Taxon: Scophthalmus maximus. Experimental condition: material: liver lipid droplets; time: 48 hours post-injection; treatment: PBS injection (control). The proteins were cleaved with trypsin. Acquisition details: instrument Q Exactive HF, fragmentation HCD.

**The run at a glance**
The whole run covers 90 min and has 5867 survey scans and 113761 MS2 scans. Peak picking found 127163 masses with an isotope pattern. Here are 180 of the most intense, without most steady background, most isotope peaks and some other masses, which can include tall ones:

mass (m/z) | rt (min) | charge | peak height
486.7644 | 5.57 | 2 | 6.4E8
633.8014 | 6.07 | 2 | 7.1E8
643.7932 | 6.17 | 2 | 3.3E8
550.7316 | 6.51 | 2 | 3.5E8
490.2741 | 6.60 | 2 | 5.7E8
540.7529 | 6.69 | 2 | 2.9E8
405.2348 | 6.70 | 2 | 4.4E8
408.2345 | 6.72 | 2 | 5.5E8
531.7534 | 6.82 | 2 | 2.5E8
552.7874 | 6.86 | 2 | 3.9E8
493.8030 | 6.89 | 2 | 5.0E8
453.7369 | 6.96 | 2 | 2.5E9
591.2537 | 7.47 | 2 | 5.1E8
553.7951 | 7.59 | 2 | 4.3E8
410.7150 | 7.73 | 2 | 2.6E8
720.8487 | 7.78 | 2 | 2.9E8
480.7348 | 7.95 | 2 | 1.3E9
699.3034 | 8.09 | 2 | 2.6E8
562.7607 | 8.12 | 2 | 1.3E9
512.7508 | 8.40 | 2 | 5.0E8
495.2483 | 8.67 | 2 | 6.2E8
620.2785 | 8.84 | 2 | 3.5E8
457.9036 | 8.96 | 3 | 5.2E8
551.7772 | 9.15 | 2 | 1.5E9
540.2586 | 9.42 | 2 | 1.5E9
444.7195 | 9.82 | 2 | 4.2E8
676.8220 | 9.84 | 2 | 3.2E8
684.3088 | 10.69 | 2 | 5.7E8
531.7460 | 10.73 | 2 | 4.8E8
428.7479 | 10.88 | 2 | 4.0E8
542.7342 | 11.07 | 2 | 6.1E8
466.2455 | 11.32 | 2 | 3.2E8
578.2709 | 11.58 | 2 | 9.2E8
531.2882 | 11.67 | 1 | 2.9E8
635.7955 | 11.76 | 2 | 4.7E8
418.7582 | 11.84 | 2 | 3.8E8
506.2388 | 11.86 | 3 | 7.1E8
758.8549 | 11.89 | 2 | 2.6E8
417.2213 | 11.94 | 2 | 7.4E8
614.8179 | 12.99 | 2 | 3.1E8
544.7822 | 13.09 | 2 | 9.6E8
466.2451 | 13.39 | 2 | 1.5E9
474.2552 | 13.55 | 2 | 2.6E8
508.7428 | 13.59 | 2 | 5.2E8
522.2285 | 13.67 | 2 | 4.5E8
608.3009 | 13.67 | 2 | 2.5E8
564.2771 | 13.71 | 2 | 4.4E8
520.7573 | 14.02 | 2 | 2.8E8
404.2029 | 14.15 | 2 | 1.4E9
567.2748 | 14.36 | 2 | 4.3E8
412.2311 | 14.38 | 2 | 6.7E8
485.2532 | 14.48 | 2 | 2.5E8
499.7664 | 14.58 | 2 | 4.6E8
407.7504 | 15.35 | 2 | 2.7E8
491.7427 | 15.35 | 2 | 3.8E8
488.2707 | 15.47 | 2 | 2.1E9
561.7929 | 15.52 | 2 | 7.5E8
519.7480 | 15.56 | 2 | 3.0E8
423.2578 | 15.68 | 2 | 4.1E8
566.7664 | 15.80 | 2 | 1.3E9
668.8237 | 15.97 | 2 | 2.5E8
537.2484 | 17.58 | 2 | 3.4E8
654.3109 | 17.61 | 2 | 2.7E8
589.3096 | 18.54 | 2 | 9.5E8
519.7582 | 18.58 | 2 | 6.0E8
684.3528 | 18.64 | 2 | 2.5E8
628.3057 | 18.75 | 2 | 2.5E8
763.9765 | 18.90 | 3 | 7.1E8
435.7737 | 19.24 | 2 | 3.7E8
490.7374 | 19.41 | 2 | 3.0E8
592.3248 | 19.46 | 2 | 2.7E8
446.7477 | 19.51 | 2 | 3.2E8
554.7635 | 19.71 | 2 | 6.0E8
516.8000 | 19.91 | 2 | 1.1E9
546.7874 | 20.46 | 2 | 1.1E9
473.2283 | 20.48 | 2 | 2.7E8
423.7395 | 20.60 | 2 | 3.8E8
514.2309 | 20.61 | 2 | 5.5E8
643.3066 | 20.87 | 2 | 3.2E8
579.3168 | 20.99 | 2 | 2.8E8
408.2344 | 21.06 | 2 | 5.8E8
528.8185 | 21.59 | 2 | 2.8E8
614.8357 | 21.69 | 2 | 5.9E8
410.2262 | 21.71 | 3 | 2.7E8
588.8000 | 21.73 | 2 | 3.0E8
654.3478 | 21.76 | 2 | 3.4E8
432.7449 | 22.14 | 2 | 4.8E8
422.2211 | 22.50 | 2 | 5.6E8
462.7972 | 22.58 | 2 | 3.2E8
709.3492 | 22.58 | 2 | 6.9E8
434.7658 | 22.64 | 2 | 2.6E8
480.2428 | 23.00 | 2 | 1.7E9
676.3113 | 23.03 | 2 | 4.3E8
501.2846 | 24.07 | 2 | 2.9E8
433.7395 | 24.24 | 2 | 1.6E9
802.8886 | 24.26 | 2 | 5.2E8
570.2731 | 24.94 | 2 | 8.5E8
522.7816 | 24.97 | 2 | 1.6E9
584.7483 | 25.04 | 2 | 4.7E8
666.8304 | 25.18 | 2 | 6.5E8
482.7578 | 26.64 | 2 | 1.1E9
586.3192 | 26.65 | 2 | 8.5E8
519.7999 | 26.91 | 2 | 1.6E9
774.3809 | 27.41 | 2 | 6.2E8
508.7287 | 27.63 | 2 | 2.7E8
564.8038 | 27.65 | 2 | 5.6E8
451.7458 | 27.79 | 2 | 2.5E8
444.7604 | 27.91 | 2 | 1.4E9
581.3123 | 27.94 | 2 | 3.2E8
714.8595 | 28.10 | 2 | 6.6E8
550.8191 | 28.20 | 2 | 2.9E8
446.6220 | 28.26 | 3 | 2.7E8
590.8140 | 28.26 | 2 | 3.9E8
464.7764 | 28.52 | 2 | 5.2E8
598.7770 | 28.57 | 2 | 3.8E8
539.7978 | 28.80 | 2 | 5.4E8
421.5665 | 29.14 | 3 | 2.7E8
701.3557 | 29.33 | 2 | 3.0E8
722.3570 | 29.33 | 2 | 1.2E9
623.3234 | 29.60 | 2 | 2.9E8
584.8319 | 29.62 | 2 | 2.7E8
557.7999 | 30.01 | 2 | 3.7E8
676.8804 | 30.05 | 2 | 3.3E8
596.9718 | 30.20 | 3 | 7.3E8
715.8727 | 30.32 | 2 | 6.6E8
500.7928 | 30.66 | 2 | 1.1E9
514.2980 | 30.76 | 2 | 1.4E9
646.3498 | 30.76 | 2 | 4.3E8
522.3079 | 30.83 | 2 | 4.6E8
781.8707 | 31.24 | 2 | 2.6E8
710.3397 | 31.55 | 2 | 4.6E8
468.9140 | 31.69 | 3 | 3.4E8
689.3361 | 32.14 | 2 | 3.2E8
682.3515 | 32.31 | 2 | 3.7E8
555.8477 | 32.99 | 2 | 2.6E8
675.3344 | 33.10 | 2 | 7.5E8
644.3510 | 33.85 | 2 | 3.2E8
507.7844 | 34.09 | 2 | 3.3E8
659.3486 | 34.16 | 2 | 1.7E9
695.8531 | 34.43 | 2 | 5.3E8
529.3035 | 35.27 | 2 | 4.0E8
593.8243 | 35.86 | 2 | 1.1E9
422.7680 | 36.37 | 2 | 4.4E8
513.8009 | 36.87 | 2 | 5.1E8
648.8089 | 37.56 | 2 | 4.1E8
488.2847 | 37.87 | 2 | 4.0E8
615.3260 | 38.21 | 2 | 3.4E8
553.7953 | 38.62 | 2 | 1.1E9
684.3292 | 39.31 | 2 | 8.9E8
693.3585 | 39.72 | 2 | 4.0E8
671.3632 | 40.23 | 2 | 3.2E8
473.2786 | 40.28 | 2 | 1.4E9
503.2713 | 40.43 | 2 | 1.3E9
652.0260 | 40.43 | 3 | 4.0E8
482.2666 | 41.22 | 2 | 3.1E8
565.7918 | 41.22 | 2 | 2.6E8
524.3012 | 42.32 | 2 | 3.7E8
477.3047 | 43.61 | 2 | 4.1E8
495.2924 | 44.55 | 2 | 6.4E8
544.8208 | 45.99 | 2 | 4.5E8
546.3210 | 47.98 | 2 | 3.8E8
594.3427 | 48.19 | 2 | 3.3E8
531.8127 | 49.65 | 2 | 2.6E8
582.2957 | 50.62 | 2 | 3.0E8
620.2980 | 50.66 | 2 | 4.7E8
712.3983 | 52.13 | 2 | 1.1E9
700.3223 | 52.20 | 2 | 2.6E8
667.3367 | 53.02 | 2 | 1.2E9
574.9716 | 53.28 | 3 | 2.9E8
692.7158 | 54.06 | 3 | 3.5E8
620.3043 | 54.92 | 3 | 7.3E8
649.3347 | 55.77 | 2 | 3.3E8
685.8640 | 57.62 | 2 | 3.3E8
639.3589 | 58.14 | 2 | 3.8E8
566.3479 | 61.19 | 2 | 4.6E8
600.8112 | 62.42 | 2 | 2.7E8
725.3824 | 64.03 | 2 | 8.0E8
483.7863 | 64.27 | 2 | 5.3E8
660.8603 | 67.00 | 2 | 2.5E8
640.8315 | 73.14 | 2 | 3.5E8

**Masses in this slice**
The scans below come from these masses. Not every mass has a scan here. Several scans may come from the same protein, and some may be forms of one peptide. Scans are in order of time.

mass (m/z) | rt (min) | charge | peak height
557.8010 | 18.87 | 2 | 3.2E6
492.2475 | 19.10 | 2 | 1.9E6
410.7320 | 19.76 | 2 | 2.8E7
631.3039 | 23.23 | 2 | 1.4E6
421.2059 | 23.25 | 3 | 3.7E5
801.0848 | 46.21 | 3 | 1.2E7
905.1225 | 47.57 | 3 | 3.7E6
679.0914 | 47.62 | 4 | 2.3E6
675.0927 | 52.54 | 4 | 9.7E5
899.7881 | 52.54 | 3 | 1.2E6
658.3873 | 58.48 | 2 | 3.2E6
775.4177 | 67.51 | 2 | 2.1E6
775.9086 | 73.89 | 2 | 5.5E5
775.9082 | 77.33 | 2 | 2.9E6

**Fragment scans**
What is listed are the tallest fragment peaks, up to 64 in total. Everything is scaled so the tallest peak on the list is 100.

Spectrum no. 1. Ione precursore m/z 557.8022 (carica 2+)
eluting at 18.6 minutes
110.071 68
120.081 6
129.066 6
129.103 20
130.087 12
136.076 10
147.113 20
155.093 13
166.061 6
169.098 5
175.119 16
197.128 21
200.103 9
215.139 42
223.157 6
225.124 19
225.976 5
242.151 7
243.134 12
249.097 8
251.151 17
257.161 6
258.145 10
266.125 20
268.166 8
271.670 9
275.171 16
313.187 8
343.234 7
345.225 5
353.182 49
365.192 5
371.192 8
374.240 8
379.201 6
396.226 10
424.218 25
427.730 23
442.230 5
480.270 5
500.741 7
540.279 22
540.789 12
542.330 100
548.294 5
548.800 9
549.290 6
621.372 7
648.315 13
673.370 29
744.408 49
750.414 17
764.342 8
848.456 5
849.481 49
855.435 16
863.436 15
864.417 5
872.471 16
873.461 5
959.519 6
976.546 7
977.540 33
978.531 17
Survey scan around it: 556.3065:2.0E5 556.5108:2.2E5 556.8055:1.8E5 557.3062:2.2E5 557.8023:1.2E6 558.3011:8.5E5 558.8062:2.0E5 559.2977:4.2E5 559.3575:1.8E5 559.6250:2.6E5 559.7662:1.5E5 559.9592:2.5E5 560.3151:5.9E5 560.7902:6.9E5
Putative IDs:
- ELQAMPAVQK | near certain
Ions assigned: 129.103 -> y1-H2O, 130.087 -> y1-NH3, 147.113 -> y1, 169.098 -> PA internal, 200.103 -> QA internal, 215.139 -> a2, 225.124 -> b2-H2O, 242.151 -> LQ internal, 243.134 -> b2, 257.161 -> y2-H2O, 258.145 -> y2-NH3, 268.166 -> PAV internal, 271.670 -> y5²⁺, 275.171 -> y2, 313.187 -> LQA internal, 353.182 -> b3-H2O, 371.192 -> b3, 374.240 -> y3, 396.226 -> PAVQ internal, 424.218 -> b4-H2O, 442.230 -> b4, 542.330 -> y5, 548.800 -> prec-H2O²⁺, 549.290 -> prec-NH3²⁺, 673.370 -> y6, 744.408 -> y7, 855.435 -> y8-NH3, 872.471 -> y8

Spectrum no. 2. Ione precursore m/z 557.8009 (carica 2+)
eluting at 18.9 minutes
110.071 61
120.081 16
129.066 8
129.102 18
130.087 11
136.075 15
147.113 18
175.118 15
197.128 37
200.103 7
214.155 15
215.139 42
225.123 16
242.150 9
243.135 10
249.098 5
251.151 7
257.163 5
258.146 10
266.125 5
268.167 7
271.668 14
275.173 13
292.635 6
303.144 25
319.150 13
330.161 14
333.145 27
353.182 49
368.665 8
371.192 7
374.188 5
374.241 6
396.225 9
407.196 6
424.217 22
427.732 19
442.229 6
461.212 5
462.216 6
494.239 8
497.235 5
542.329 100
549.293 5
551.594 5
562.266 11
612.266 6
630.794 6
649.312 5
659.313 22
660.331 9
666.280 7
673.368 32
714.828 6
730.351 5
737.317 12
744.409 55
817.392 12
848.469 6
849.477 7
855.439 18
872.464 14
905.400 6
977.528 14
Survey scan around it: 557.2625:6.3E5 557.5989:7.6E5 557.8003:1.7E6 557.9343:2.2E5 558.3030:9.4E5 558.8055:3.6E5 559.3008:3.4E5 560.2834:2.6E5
The same precursor as scan 1 and at about the same time. Recurring here: that scan's y1, y2, y3, y5, y5²⁺, y6, y7 and y8.
Putative IDs:
- ELQAMPAVQK | near certain
Ions assigned: 129.102 -> y1-H2O, 130.087 -> y1-NH3, 147.113 -> y1, 200.103 -> QA internal, 214.155 -> LQ-CO internal, 215.139 -> a2, 225.123 -> b2-H2O, 242.150 -> LQ internal, 243.135 -> b2, 257.163 -> y2-H2O, 258.146 -> y2-NH3, 268.167 -> PAV internal, 271.668 -> y5²⁺, 275.173 -> y2, 353.182 -> b3-H2O, 371.192 -> b3, 374.241 -> y3, 396.225 -> PAVQ internal, 424.217 -> b4-H2O, 442.229 -> b4, 542.329 -> y5, 549.293 -> prec-NH3²⁺, 673.368 -> y6, 744.409 -> y7, 855.439 -> y8-NH3, 872.464 -> y8

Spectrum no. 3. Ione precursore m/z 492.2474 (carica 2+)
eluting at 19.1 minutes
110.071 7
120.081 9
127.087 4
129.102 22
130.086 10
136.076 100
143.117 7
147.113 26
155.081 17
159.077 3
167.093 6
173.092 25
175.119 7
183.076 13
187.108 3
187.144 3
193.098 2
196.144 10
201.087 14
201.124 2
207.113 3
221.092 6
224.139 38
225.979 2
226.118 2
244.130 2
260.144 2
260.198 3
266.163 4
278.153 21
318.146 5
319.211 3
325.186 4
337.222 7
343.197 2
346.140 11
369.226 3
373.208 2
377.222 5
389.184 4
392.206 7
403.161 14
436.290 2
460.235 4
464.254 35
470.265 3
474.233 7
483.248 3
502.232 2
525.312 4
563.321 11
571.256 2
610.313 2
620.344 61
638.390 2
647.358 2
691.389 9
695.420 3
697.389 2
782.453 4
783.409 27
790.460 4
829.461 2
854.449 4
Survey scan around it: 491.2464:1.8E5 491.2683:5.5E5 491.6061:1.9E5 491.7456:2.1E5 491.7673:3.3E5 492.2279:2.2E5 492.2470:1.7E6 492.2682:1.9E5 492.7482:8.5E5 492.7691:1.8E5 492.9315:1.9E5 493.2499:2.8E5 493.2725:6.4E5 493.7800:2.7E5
Putative IDs:
- EAYGVSVMK | near certain
Ions assigned: 129.102 -> y1-H2O, 130.086 -> y1-NH3, 136.076 -> immonium Y, 147.113 -> y1, 173.092 -> a2, 183.076 -> b2-H2O, 187.108 -> VS internal, 193.098 -> YG-CO internal, 201.087 -> b2, 221.092 -> YG internal, 226.118 -> GVS-H2O internal, 244.130 -> GVS internal, 260.144 -> y2-H2O, 278.153 -> y2, 318.146 -> SVM internal, 343.197 -> GVSV internal, 346.140 -> b3-H2O, 377.222 -> y3, 392.206 -> y7²⁺, 403.161 -> b4-H2O, 464.254 -> y4, 502.232 -> b5-H2O, 563.321 -> y5, 620.344 -> y6, 783.409 -> y7, 854.449 -> y8

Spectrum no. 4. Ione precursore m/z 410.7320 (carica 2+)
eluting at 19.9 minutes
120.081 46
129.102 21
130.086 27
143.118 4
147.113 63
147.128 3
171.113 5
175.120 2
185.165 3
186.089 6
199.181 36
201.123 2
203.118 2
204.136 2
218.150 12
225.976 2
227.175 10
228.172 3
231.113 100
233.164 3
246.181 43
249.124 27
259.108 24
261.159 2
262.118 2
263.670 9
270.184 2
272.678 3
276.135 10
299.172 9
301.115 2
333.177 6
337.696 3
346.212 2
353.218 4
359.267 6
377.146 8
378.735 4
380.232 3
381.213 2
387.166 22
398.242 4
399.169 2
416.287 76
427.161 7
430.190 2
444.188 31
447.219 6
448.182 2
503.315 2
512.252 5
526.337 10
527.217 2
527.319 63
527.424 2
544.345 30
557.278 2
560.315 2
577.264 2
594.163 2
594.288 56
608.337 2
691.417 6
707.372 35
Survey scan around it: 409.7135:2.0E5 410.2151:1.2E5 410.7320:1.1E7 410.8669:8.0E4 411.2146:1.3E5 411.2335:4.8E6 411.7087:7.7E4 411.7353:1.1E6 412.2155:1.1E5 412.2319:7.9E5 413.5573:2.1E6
Putative IDs:
- ILFNDAK | very likely
Ions assigned: 120.081 -> immonium F, 129.102 -> y1-H2O, 130.086 -> y1-NH3, 147.113 -> y1, 199.181 -> a2, 201.123 -> y2-NH3, 218.150 -> y2, 227.175 -> b2, 301.115 -> NDA internal, 333.177 -> y3, 377.146 -> FND internal, 430.190 -> y4-NH3, 447.219 -> y4, 448.182 -> FNDA internal, 577.264 -> y5-NH3, 594.288 -> y5, 707.372 -> y6
Probably mixed in: EFQGLVK, charge 2, m/z 410.73; its peaks: 246.181 -> y2, 359.267 -> y3, 416.287 -> y4, 544.345 -> y5, 691.417 -> y6

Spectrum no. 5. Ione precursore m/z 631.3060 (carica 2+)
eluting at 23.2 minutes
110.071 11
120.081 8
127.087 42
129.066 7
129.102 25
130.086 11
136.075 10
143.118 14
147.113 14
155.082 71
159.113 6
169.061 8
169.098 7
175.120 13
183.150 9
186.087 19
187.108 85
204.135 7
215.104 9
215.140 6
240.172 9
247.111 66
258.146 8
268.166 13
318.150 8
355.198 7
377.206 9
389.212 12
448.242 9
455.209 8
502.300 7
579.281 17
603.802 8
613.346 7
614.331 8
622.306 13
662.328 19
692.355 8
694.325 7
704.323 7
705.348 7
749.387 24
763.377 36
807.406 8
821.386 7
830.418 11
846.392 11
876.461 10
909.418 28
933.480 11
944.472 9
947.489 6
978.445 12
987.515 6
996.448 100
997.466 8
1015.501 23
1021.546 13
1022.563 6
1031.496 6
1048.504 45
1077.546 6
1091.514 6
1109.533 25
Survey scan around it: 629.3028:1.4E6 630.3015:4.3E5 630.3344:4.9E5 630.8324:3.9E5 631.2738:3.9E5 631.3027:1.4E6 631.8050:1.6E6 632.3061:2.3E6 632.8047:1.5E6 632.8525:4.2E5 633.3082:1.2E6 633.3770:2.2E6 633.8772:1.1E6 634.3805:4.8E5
Putative IDs:
- GQEEIHIHAPM | near certain
Ions assigned: 110.071 -> immonium H, 169.061 -> b2-NH3, 186.087 -> b2, 247.111 -> y2, 318.150 -> y3, 455.209 -> y4, 622.306 -> prec-H2O²⁺, 694.325 -> b6, 705.348 -> y6, 807.406 -> b7, 944.472 -> b8, 947.489 -> y8, 997.466 -> b9-H2O, 1015.501 -> b9

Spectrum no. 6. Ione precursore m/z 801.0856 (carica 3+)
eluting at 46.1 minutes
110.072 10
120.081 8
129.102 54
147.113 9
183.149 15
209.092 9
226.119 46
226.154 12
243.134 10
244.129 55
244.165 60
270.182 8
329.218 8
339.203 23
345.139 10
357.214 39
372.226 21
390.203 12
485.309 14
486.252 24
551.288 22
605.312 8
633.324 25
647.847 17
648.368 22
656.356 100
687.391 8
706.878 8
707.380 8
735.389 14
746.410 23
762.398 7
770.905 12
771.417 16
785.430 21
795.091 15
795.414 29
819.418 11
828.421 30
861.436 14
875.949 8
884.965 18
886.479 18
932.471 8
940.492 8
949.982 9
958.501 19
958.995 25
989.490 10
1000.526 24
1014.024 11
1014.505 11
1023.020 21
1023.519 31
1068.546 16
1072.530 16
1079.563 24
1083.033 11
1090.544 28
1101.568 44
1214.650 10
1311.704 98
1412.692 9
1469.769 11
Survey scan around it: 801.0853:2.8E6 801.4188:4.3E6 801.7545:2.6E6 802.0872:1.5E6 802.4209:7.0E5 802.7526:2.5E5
Putative IDs:
- DKIEFIDAGTPITNTHYIGAPK | near certain
Ions assigned: 110.072 -> immonium H, 120.081 -> immonium F, 129.102 -> y1-H2O, 147.113 -> y1, 226.119 -> b2-H2O, 226.154 -> y2-H2O, 243.134 -> IE internal, 244.129 -> b2, 244.165 -> y2, 329.218 -> a3, 339.203 -> b3-H2O, 345.139 -> DAGT internal, 357.214 -> b3, 372.226 -> y4, 390.203 -> IEF internal, 485.309 -> y5, 486.252 -> b4, 551.288 -> y10²⁺, 633.324 -> b5, 647.847 -> y12-NH3²⁺, 648.368 -> y6, 656.356 -> y12²⁺, 706.878 -> y13²⁺, 707.380 -> y13²⁺ 13C, 735.389 -> y14²⁺, 746.410 -> b6, 762.398 -> y15-NH3²⁺, 770.905 -> y15²⁺, 785.430 -> y7, 795.091 -> prec-H2O³⁺, 795.414 -> prec-NH3³⁺, 819.418 -> y16-H2O²⁺, 828.421 -> y16²⁺, 861.436 -> b7, 875.949 -> y17-H2O²⁺, 884.965 -> y17²⁺, 886.479 -> y8, 932.471 -> b8, 958.501 -> y18²⁺, 958.995 -> y18²⁺ 13C, 989.490 -> b9, 1000.526 -> y9, 1014.024 -> y19-H2O²⁺, 1014.505 -> y19-NH3²⁺, 1023.020 -> y19²⁺, 1023.519 -> y19²⁺ 13C, 1072.530 -> b10-H2O, 1090.544 -> b10, 1101.568 -> y10, 1214.650 -> y11, 1311.704 -> y12, 1469.769 -> y14

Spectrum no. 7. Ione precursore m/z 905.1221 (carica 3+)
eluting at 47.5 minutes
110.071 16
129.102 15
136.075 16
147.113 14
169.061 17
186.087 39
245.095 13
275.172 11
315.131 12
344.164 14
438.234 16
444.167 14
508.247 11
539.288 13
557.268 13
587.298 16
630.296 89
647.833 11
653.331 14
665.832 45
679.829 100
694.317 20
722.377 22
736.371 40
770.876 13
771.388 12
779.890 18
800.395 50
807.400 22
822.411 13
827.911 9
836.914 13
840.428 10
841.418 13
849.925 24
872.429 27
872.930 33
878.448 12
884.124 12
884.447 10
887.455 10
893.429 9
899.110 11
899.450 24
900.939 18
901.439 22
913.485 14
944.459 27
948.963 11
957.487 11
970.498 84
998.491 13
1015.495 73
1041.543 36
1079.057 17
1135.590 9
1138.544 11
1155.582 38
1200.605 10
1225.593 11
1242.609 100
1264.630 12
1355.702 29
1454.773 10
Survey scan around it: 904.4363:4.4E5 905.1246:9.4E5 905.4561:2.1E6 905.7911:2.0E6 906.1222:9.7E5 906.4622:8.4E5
Relative to scan 5, the neutral mass is about 1451.75 Da heavier. The peaks in common include that scan's b2, b6, b7, b8 and b9.
Putative IDs:
- GQEEIHIHAPM[Oxidation]VISNAGIFNTYQK | near certain
Ions assigned: 110.071 -> immonium H, 129.102 -> y1-H2O, 136.075 -> immonium Y, 147.113 -> y1, 169.061 -> b2-NH3, 186.087 -> b2, 245.095 -> PM[Oxidation] internal, 275.172 -> y2, 315.131 -> b3, 344.164 -> PM[Oxidation]V internal, 438.234 -> y3, 444.167 -> b4, 508.247 -> b9²⁺, 539.288 -> y4, 630.296 -> b11²⁺, 653.331 -> y5, 679.829 -> b12²⁺, 694.317 -> b6, 736.371 -> b13²⁺, 770.876 -> b14-H2O²⁺, 779.890 -> b14²⁺, 800.395 -> y6, 807.400 -> b7, 827.911 -> b15-H2O²⁺, 836.914 -> b15²⁺, 841.418 -> y15-NH3²⁺, 849.925 -> y15²⁺, 872.429 -> b16²⁺, 872.930 -> b16²⁺ 13C, 899.110 -> prec-H2O³⁺, 899.450 -> prec-NH3³⁺, 900.939 -> b17²⁺, 901.439 -> b17²⁺ 13C, 913.485 -> y7, 944.459 -> b8, 948.963 -> b18-NH3²⁺, 957.487 -> b18²⁺, 970.498 -> y8, 1015.495 -> b9, 1041.543 -> y9, 1079.057 -> y19²⁺, 1135.590 -> y20²⁺, 1155.582 -> y10, 1225.593 -> y11-NH3, 1242.609 -> y11, 1264.630 -> y22²⁺, 1355.702 -> y12, 1454.773 -> y13

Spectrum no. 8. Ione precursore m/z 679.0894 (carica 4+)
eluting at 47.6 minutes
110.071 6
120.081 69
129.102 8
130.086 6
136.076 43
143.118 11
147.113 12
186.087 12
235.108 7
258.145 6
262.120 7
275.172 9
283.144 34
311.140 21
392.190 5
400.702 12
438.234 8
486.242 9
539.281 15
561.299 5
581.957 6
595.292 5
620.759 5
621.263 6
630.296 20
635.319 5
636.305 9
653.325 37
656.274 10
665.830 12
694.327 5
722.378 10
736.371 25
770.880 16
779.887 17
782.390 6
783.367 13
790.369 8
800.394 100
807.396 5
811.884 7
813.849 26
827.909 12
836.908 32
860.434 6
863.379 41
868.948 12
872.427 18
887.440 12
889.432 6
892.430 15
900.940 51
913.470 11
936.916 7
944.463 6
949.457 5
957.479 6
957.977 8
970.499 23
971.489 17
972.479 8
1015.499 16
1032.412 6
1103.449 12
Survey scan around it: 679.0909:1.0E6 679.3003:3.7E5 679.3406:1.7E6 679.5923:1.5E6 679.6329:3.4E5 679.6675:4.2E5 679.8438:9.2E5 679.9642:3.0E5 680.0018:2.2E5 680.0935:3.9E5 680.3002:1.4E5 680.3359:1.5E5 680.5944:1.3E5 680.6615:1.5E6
The same neutral mass as scan 7, at another charge and at about the same time. The peaks in common include that scan's y1, y2, y3, y4, y5, y6, y7 and y8.
Putative IDs:
- GQEEIHIHAPM[Oxidation]VISNAGIFNTYQK | near certain
Ions assigned: 110.071 -> immonium H, 120.081 -> immonium F, 129.102 -> y1-H2O, 130.086 -> y1-NH3, 136.076 -> immonium Y, 147.113 -> y1, 186.087 -> b2, 258.145 -> y2-NH3, 262.120 -> FN internal, 275.172 -> y2, 392.190 -> y6-NH3²⁺, 400.702 -> y6²⁺, 438.234 -> y3, 539.281 -> y4, 581.957 -> b16³⁺, 630.296 -> b11²⁺, 635.319 -> y5-H2O, 636.305 -> y5-NH3, 653.325 -> y5, 736.371 -> b13²⁺, 770.880 -> b14-H2O²⁺, 779.887 -> b14²⁺, 782.390 -> y6-H2O, 783.367 -> y6-NH3, 790.369 -> b7-NH3, 800.394 -> y6, 807.396 -> b7, 827.909 -> b15-H2O²⁺, 836.908 -> b15²⁺, 872.427 -> b16²⁺, 892.430 -> b17-NH3²⁺, 900.940 -> b17²⁺, 913.470 -> y7, 944.463 -> b8, 957.479 -> b18²⁺, 957.977 -> b18²⁺ 13C, 970.499 -> y8, 1015.499 -> b9

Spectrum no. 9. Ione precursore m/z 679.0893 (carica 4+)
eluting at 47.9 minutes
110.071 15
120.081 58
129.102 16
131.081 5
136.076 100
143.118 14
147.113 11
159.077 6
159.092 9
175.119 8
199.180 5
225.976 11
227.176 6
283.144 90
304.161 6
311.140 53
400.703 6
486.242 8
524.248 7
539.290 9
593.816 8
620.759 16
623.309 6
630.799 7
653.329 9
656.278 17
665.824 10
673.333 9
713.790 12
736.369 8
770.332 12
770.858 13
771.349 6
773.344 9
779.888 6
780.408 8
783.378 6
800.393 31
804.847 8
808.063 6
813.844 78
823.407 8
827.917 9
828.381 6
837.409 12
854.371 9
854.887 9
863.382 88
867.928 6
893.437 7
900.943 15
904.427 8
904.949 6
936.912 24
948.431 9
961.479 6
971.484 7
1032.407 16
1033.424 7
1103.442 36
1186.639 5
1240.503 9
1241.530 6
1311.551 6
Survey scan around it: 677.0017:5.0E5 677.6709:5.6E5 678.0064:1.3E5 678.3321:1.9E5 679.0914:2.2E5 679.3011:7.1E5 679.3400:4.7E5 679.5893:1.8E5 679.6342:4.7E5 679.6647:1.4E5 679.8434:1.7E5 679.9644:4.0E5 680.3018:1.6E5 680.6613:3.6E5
Same precursor as scan 8 and at about the same time. Recurring here: that scan's b13²⁺, b14²⁺, b17²⁺, y1, y4, y5, y6 and y6²⁺.
Putative IDs:
- GQEEIHIHAPM[Oxidation]VISNAGIFNTYQK | very likely
Ions assigned: 110.071 -> immonium H, 120.081 -> immonium F, 129.102 -> y1-H2O, 136.076 -> immonium Y, 147.113 -> y1, 400.703 -> y6²⁺, 539.290 -> y4, 653.329 -> y5, 736.369 -> b13²⁺, 779.888 -> b14²⁺, 783.378 -> y6-NH3, 800.393 -> y6, 827.917 -> b15-H2O²⁺, 828.381 -> b15-NH3²⁺, 900.943 -> b17²⁺

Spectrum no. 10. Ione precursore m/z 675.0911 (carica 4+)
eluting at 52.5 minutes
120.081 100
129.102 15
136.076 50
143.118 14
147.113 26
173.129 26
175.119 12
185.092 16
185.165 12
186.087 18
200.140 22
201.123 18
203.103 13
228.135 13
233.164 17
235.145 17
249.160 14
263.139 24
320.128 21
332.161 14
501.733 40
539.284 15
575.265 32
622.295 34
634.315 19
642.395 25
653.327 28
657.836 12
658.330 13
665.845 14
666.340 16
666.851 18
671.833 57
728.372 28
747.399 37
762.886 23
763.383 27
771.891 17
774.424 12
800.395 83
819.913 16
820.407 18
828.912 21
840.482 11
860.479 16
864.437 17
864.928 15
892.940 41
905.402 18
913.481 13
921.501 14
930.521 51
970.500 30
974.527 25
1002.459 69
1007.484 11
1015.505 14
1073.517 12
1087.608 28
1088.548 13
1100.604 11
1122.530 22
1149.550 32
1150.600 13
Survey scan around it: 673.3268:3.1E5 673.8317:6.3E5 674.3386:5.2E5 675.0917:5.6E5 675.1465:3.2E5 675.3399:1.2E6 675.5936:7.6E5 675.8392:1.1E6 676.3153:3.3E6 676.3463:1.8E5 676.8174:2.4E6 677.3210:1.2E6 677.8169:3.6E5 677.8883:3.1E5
Against scan 9, this peptide measures about 15.99 Da lighter. Shared peaks include scan 9's y1, y4, y5 and y6. Moved by the same mass, divided by the ion's charge: scan 9's b13²⁺ to 728.372, b14²⁺ to 771.891, b17²⁺ to 892.940.
Putative IDs:
- GQEEIHIHAPMVISNAGIFNTYQK | near certain
Ions assigned: 120.081 -> immonium F, 129.102 -> y1-H2O, 136.076 -> immonium Y, 147.113 -> y1, 173.129 -> IS-CO internal, 186.087 -> b2, 201.123 -> IS internal, 539.284 -> y4, 622.295 -> b11²⁺, 653.327 -> y5, 671.833 -> b12²⁺, 728.372 -> b13²⁺, 762.886 -> b14-H2O²⁺, 763.383 -> b14-NH3²⁺, 771.891 -> b14²⁺, 800.395 -> y6, 819.913 -> b15-H2O²⁺, 820.407 -> b15-NH3²⁺, 828.912 -> b15²⁺, 864.437 -> b16²⁺, 892.940 -> b17²⁺, 913.481 -> y7, 970.500 -> y8, 1015.505 -> b9

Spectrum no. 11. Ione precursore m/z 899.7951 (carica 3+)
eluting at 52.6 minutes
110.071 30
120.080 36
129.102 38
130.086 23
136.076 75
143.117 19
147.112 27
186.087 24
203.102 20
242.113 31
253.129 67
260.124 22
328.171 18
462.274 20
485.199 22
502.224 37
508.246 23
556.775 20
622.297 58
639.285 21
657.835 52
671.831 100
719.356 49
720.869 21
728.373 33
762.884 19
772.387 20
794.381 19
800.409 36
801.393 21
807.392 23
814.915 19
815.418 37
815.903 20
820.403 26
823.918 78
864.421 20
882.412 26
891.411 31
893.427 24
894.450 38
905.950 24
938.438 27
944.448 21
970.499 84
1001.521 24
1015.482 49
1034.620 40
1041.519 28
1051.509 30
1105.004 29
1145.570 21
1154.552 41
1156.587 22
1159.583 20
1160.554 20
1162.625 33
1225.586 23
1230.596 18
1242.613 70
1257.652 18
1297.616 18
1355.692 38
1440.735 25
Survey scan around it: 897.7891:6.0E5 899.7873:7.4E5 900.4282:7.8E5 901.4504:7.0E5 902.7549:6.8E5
The same neutral mass as scan 10, at another charge and at about the same time. The peaks in common include scan 10's b2, b11²⁺, b12²⁺, b13²⁺, b16²⁺, y1, y6 and y8.
Putative IDs:
- GQEEIHIHAPMVISNAGIFNTYQK | very likely
Ions assigned: 110.071 -> immonium H, 120.080 -> immonium F, 129.102 -> y1-H2O, 130.086 -> y1-NH3, 136.076 -> immonium Y, 147.112 -> y1, 186.087 -> b2, 328.171 -> PMV internal, 508.246 -> b9²⁺, 556.775 -> b10²⁺, 622.297 -> b11²⁺, 671.831 -> b12²⁺, 719.356 -> b13-H2O²⁺, 728.373 -> b13²⁺, 762.884 -> b14-H2O²⁺, 800.409 -> y6, 807.392 -> b7, 820.403 -> b15-NH3²⁺, 864.421 -> b16²⁺, 944.448 -> b8, 970.499 -> y8, 1015.482 -> b9, 1041.519 -> y9, 1225.586 -> b11-H2O, 1242.613 -> y11, 1355.692 -> y12

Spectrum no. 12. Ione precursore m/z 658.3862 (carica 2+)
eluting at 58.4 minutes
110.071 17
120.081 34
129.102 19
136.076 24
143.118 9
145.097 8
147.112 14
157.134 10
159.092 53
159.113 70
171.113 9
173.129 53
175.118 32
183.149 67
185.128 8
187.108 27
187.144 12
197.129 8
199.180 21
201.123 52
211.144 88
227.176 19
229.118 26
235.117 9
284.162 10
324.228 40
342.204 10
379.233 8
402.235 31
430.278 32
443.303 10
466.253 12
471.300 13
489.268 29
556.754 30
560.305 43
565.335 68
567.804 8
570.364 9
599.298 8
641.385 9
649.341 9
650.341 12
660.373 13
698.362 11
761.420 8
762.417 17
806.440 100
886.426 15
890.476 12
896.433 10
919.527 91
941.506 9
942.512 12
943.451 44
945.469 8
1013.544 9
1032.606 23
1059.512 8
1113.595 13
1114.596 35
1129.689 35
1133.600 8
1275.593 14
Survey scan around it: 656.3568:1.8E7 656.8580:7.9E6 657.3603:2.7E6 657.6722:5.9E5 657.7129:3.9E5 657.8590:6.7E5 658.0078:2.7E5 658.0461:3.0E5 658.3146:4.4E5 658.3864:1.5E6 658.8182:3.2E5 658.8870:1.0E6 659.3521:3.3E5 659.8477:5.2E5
Putative IDs:
- SVPLLFVASPSAK | near certain
Ions assigned: 120.081 -> immonium F, 129.102 -> y1-H2O, 147.112 -> y1, 159.113 -> a2, 187.108 -> b2, 201.123 -> y2-NH3, 284.162 -> b3, 324.228 -> PLL internal, 379.233 -> b4-H2O, 402.235 -> y4, 471.300 -> PLLF internal, 489.268 -> y5, 560.305 -> y6, 565.335 -> y11²⁺, 570.364 -> PLLFV internal, 806.440 -> y8, 919.527 -> y9, 1032.606 -> y10

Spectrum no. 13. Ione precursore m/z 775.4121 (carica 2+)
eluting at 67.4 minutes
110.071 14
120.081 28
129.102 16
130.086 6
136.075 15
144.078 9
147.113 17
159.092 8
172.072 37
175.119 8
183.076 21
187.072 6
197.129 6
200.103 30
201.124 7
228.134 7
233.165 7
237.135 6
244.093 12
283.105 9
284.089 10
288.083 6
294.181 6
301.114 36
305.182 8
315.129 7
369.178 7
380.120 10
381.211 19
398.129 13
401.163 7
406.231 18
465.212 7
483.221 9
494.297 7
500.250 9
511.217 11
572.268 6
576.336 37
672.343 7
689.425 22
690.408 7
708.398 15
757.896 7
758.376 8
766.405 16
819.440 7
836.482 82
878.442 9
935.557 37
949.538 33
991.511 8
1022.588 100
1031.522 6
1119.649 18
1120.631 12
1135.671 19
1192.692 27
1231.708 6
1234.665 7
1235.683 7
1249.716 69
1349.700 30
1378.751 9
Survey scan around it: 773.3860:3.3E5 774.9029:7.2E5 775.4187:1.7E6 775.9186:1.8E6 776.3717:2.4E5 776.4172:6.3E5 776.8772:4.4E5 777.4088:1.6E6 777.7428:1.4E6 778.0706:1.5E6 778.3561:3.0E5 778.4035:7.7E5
Putative IDs:
- NGEGGLSVFLGLTGTK | near certain
Ions assigned: 120.081 -> immonium F, 129.102 -> y1-H2O, 130.086 -> y1-NH3, 144.078 -> a2, 147.113 -> y1, 172.072 -> b2, 187.072 -> GE internal, 201.124 -> LS internal, 228.134 -> GGL internal, 244.093 -> GEG internal, 283.105 -> b3-H2O, 284.089 -> b3-NH3, 301.114 -> b3, 305.182 -> y3, 398.129 -> b5-NH3, 406.231 -> y4, 511.217 -> b6-NH3, 576.336 -> y6, 689.425 -> y7, 766.405 -> prec-H2O²⁺, 836.482 -> y8, 935.557 -> y9, 1022.588 -> y10, 1031.522 -> b11, 1135.671 -> y11, 1192.692 -> y12, 1231.708 -> y13-H2O, 1249.716 -> y13, 1378.751 -> y14

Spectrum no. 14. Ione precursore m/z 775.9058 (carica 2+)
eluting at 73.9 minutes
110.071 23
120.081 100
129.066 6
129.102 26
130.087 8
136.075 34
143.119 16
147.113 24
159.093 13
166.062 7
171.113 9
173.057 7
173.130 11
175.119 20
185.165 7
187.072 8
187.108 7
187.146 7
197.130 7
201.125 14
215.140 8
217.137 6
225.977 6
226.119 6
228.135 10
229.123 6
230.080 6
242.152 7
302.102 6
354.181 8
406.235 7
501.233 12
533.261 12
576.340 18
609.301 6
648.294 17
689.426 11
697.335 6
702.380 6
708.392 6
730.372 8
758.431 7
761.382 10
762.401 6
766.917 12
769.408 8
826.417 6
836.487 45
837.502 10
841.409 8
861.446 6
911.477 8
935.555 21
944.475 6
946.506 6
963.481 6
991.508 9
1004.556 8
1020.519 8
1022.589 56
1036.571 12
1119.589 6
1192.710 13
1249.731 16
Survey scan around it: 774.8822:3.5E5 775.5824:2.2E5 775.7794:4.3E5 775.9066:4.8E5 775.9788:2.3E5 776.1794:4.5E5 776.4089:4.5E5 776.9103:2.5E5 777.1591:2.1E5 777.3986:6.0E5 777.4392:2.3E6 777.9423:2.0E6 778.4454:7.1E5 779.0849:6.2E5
Against scan 13, the neutral mass is about 0.99 Da heavier. The peaks in common include that scan's y4, y6, y7, y8, y9, y10, y12 and y13. Moved by the same mass: that scan's b2 to 173.057, b3 to 302.102.
Putative IDs:
- N[Deamidated]GEGGLSVFLGLTGTK | very likely
Ions assigned: 120.081 -> immonium F, 130.087 -> y1-NH3, 143.119 -> GL-CO internal, 147.113 -> y1, 171.113 -> GL internal, 173.057 -> b2, 173.130 -> LS-CO internal, 187.072 -> GE internal, 187.108 -> SV internal, 187.146 -> LT-CO internal, 197.130 -> LT-H2O internal, 201.125 -> LS internal, 215.140 -> LT internal, 228.135 -> GGL internal, 302.102 -> b3, 406.235 -> y4, 576.340 -> y6, 689.426 -> y7, 697.335 -> b8-H2O, 766.917 -> prec-H2O²⁺, 836.487 -> y8, 935.555 -> y9, 1022.589 -> y10, 1192.710 -> y12, 1249.731 -> y13

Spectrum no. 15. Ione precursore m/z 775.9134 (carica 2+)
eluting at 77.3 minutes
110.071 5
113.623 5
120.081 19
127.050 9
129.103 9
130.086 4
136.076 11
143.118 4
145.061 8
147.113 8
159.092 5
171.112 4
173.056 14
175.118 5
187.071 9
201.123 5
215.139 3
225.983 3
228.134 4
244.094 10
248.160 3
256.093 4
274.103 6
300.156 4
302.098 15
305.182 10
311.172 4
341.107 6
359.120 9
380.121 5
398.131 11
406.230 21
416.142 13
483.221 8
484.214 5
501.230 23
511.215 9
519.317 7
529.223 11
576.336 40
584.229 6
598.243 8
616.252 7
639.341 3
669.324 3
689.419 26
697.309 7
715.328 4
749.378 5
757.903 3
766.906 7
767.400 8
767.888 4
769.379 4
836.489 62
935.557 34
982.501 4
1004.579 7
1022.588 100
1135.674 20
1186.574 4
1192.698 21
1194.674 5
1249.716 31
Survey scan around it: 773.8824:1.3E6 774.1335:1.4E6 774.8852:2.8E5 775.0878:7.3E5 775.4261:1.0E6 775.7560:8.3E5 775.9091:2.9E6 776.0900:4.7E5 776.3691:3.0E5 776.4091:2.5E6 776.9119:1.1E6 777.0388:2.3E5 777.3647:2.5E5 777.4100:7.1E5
The same precursor as scan 14, but 3 min later. The peaks in common include that scan's y4, y6, y7, y8, y9, y10, y12 and y13.
Putative IDs:
- N[Deamidated]GEGGLSVFLGLTGTK | very likely
Ions assigned: 120.081 -> immonium F, 129.103 -> y1-H2O, 130.086 -> y1-NH3, 143.118 -> GL-CO internal, 145.061 -> a2, 147.113 -> y1, 171.112 -> GL internal, 173.056 -> b2, 187.071 -> GE internal, 201.123 -> LS internal, 215.139 -> LT internal, 228.134 -> GGL internal, 244.094 -> GEG internal, 248.160 -> y2, 274.103 -> a3, 302.098 -> b3, 305.182 -> y3, 341.107 -> b4-H2O, 359.120 -> b4, 398.131 -> b5-H2O, 406.230 -> y4, 416.142 -> b5, 501.230 -> a6, 511.215 -> b6-H2O, 519.317 -> y5, 529.223 -> b6, 576.336 -> y6, 598.243 -> b7-H2O, 616.252 -> b7, 689.419 -> y7, 697.309 -> b8-H2O, 715.328 -> b8, 766.906 -> prec-H2O²⁺, 767.400 -> prec-NH3²⁺, 836.489 -> y8, 935.557 -> y9, 1004.579 -> y10-H2O, 1022.588 -> y10, 1135.674 -> y11, 1192.698 -> y12, 1249.716 -> y13

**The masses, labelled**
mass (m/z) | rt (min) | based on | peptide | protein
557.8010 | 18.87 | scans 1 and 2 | ELQAMPAVQK | All-trans-retinol 13,14-reductase (A0A2U9CRQ5)
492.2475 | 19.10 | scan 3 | EAYGVSVMK | All-trans-retinol 13,14-reductase (A0A2U9CRQ5)
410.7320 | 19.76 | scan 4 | ILFNDAK | All-trans-retinol 13,14-reductase (A0A2U9CRQ5)
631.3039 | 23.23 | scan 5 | GQEEIHIHAPM | All-trans-retinol 13,14-reductase (A0A2U9CRQ5)
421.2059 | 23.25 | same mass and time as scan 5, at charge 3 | GQEEIHIHAPM | All-trans-retinol 13,14-reductase (A0A2U9CRQ5)
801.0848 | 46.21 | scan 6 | DKIEFIDAGTPITNTHYIGAPK | All-trans-retinol 13,14-reductase (A0A2U9CRQ5)
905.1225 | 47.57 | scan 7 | GQEEIHIHAPM[Oxidation]VISNAGIFNTYQK | All-trans-retinol 13,14-reductase (A0A2U9CRQ5)
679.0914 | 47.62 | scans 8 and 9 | GQEEIHIHAPM[Oxidation]VISNAGIFNTYQK | All-trans-retinol 13,14-reductase (A0A2U9CRQ5)
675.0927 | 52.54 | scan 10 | GQEEIHIHAPMVISNAGIFNTYQK | All-trans-retinol 13,14-reductase (A0A2U9CRQ5)
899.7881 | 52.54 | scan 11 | GQEEIHIHAPMVISNAGIFNTYQK | All-trans-retinol 13,14-reductase (A0A2U9CRQ5)
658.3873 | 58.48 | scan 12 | SVPLLFVASPSAK | All-trans-retinol 13,14-reductase (A0A2U9CRQ5)
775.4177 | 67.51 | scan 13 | NGEGGLSVFLGLTGTK | All-trans-retinol 13,14-reductase (A0A2U9CRQ5)
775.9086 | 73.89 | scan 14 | N[Deamidated]GEGGLSVFLGLTGTK | All-trans-retinol 13,14-reductase (A0A2U9CRQ5)
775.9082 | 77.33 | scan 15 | N[Deamidated]GEGGLSVFLGLTGTK | All-trans-retinol 13,14-reductase (A0A2U9CRQ5)

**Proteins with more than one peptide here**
- Scans 1, 2, 3, 4, 5, 6, 7, 8, 9, 10, 11, 12, 13, 14 and 15: 8 peptides of All-trans-retinol 13,14-reductase (SMAX5B_011134, A0A2U9CRQ5). These scans cover residues 802-841, 846-855, 862-877, 913-925 and 990-1011 of its 1093 residues.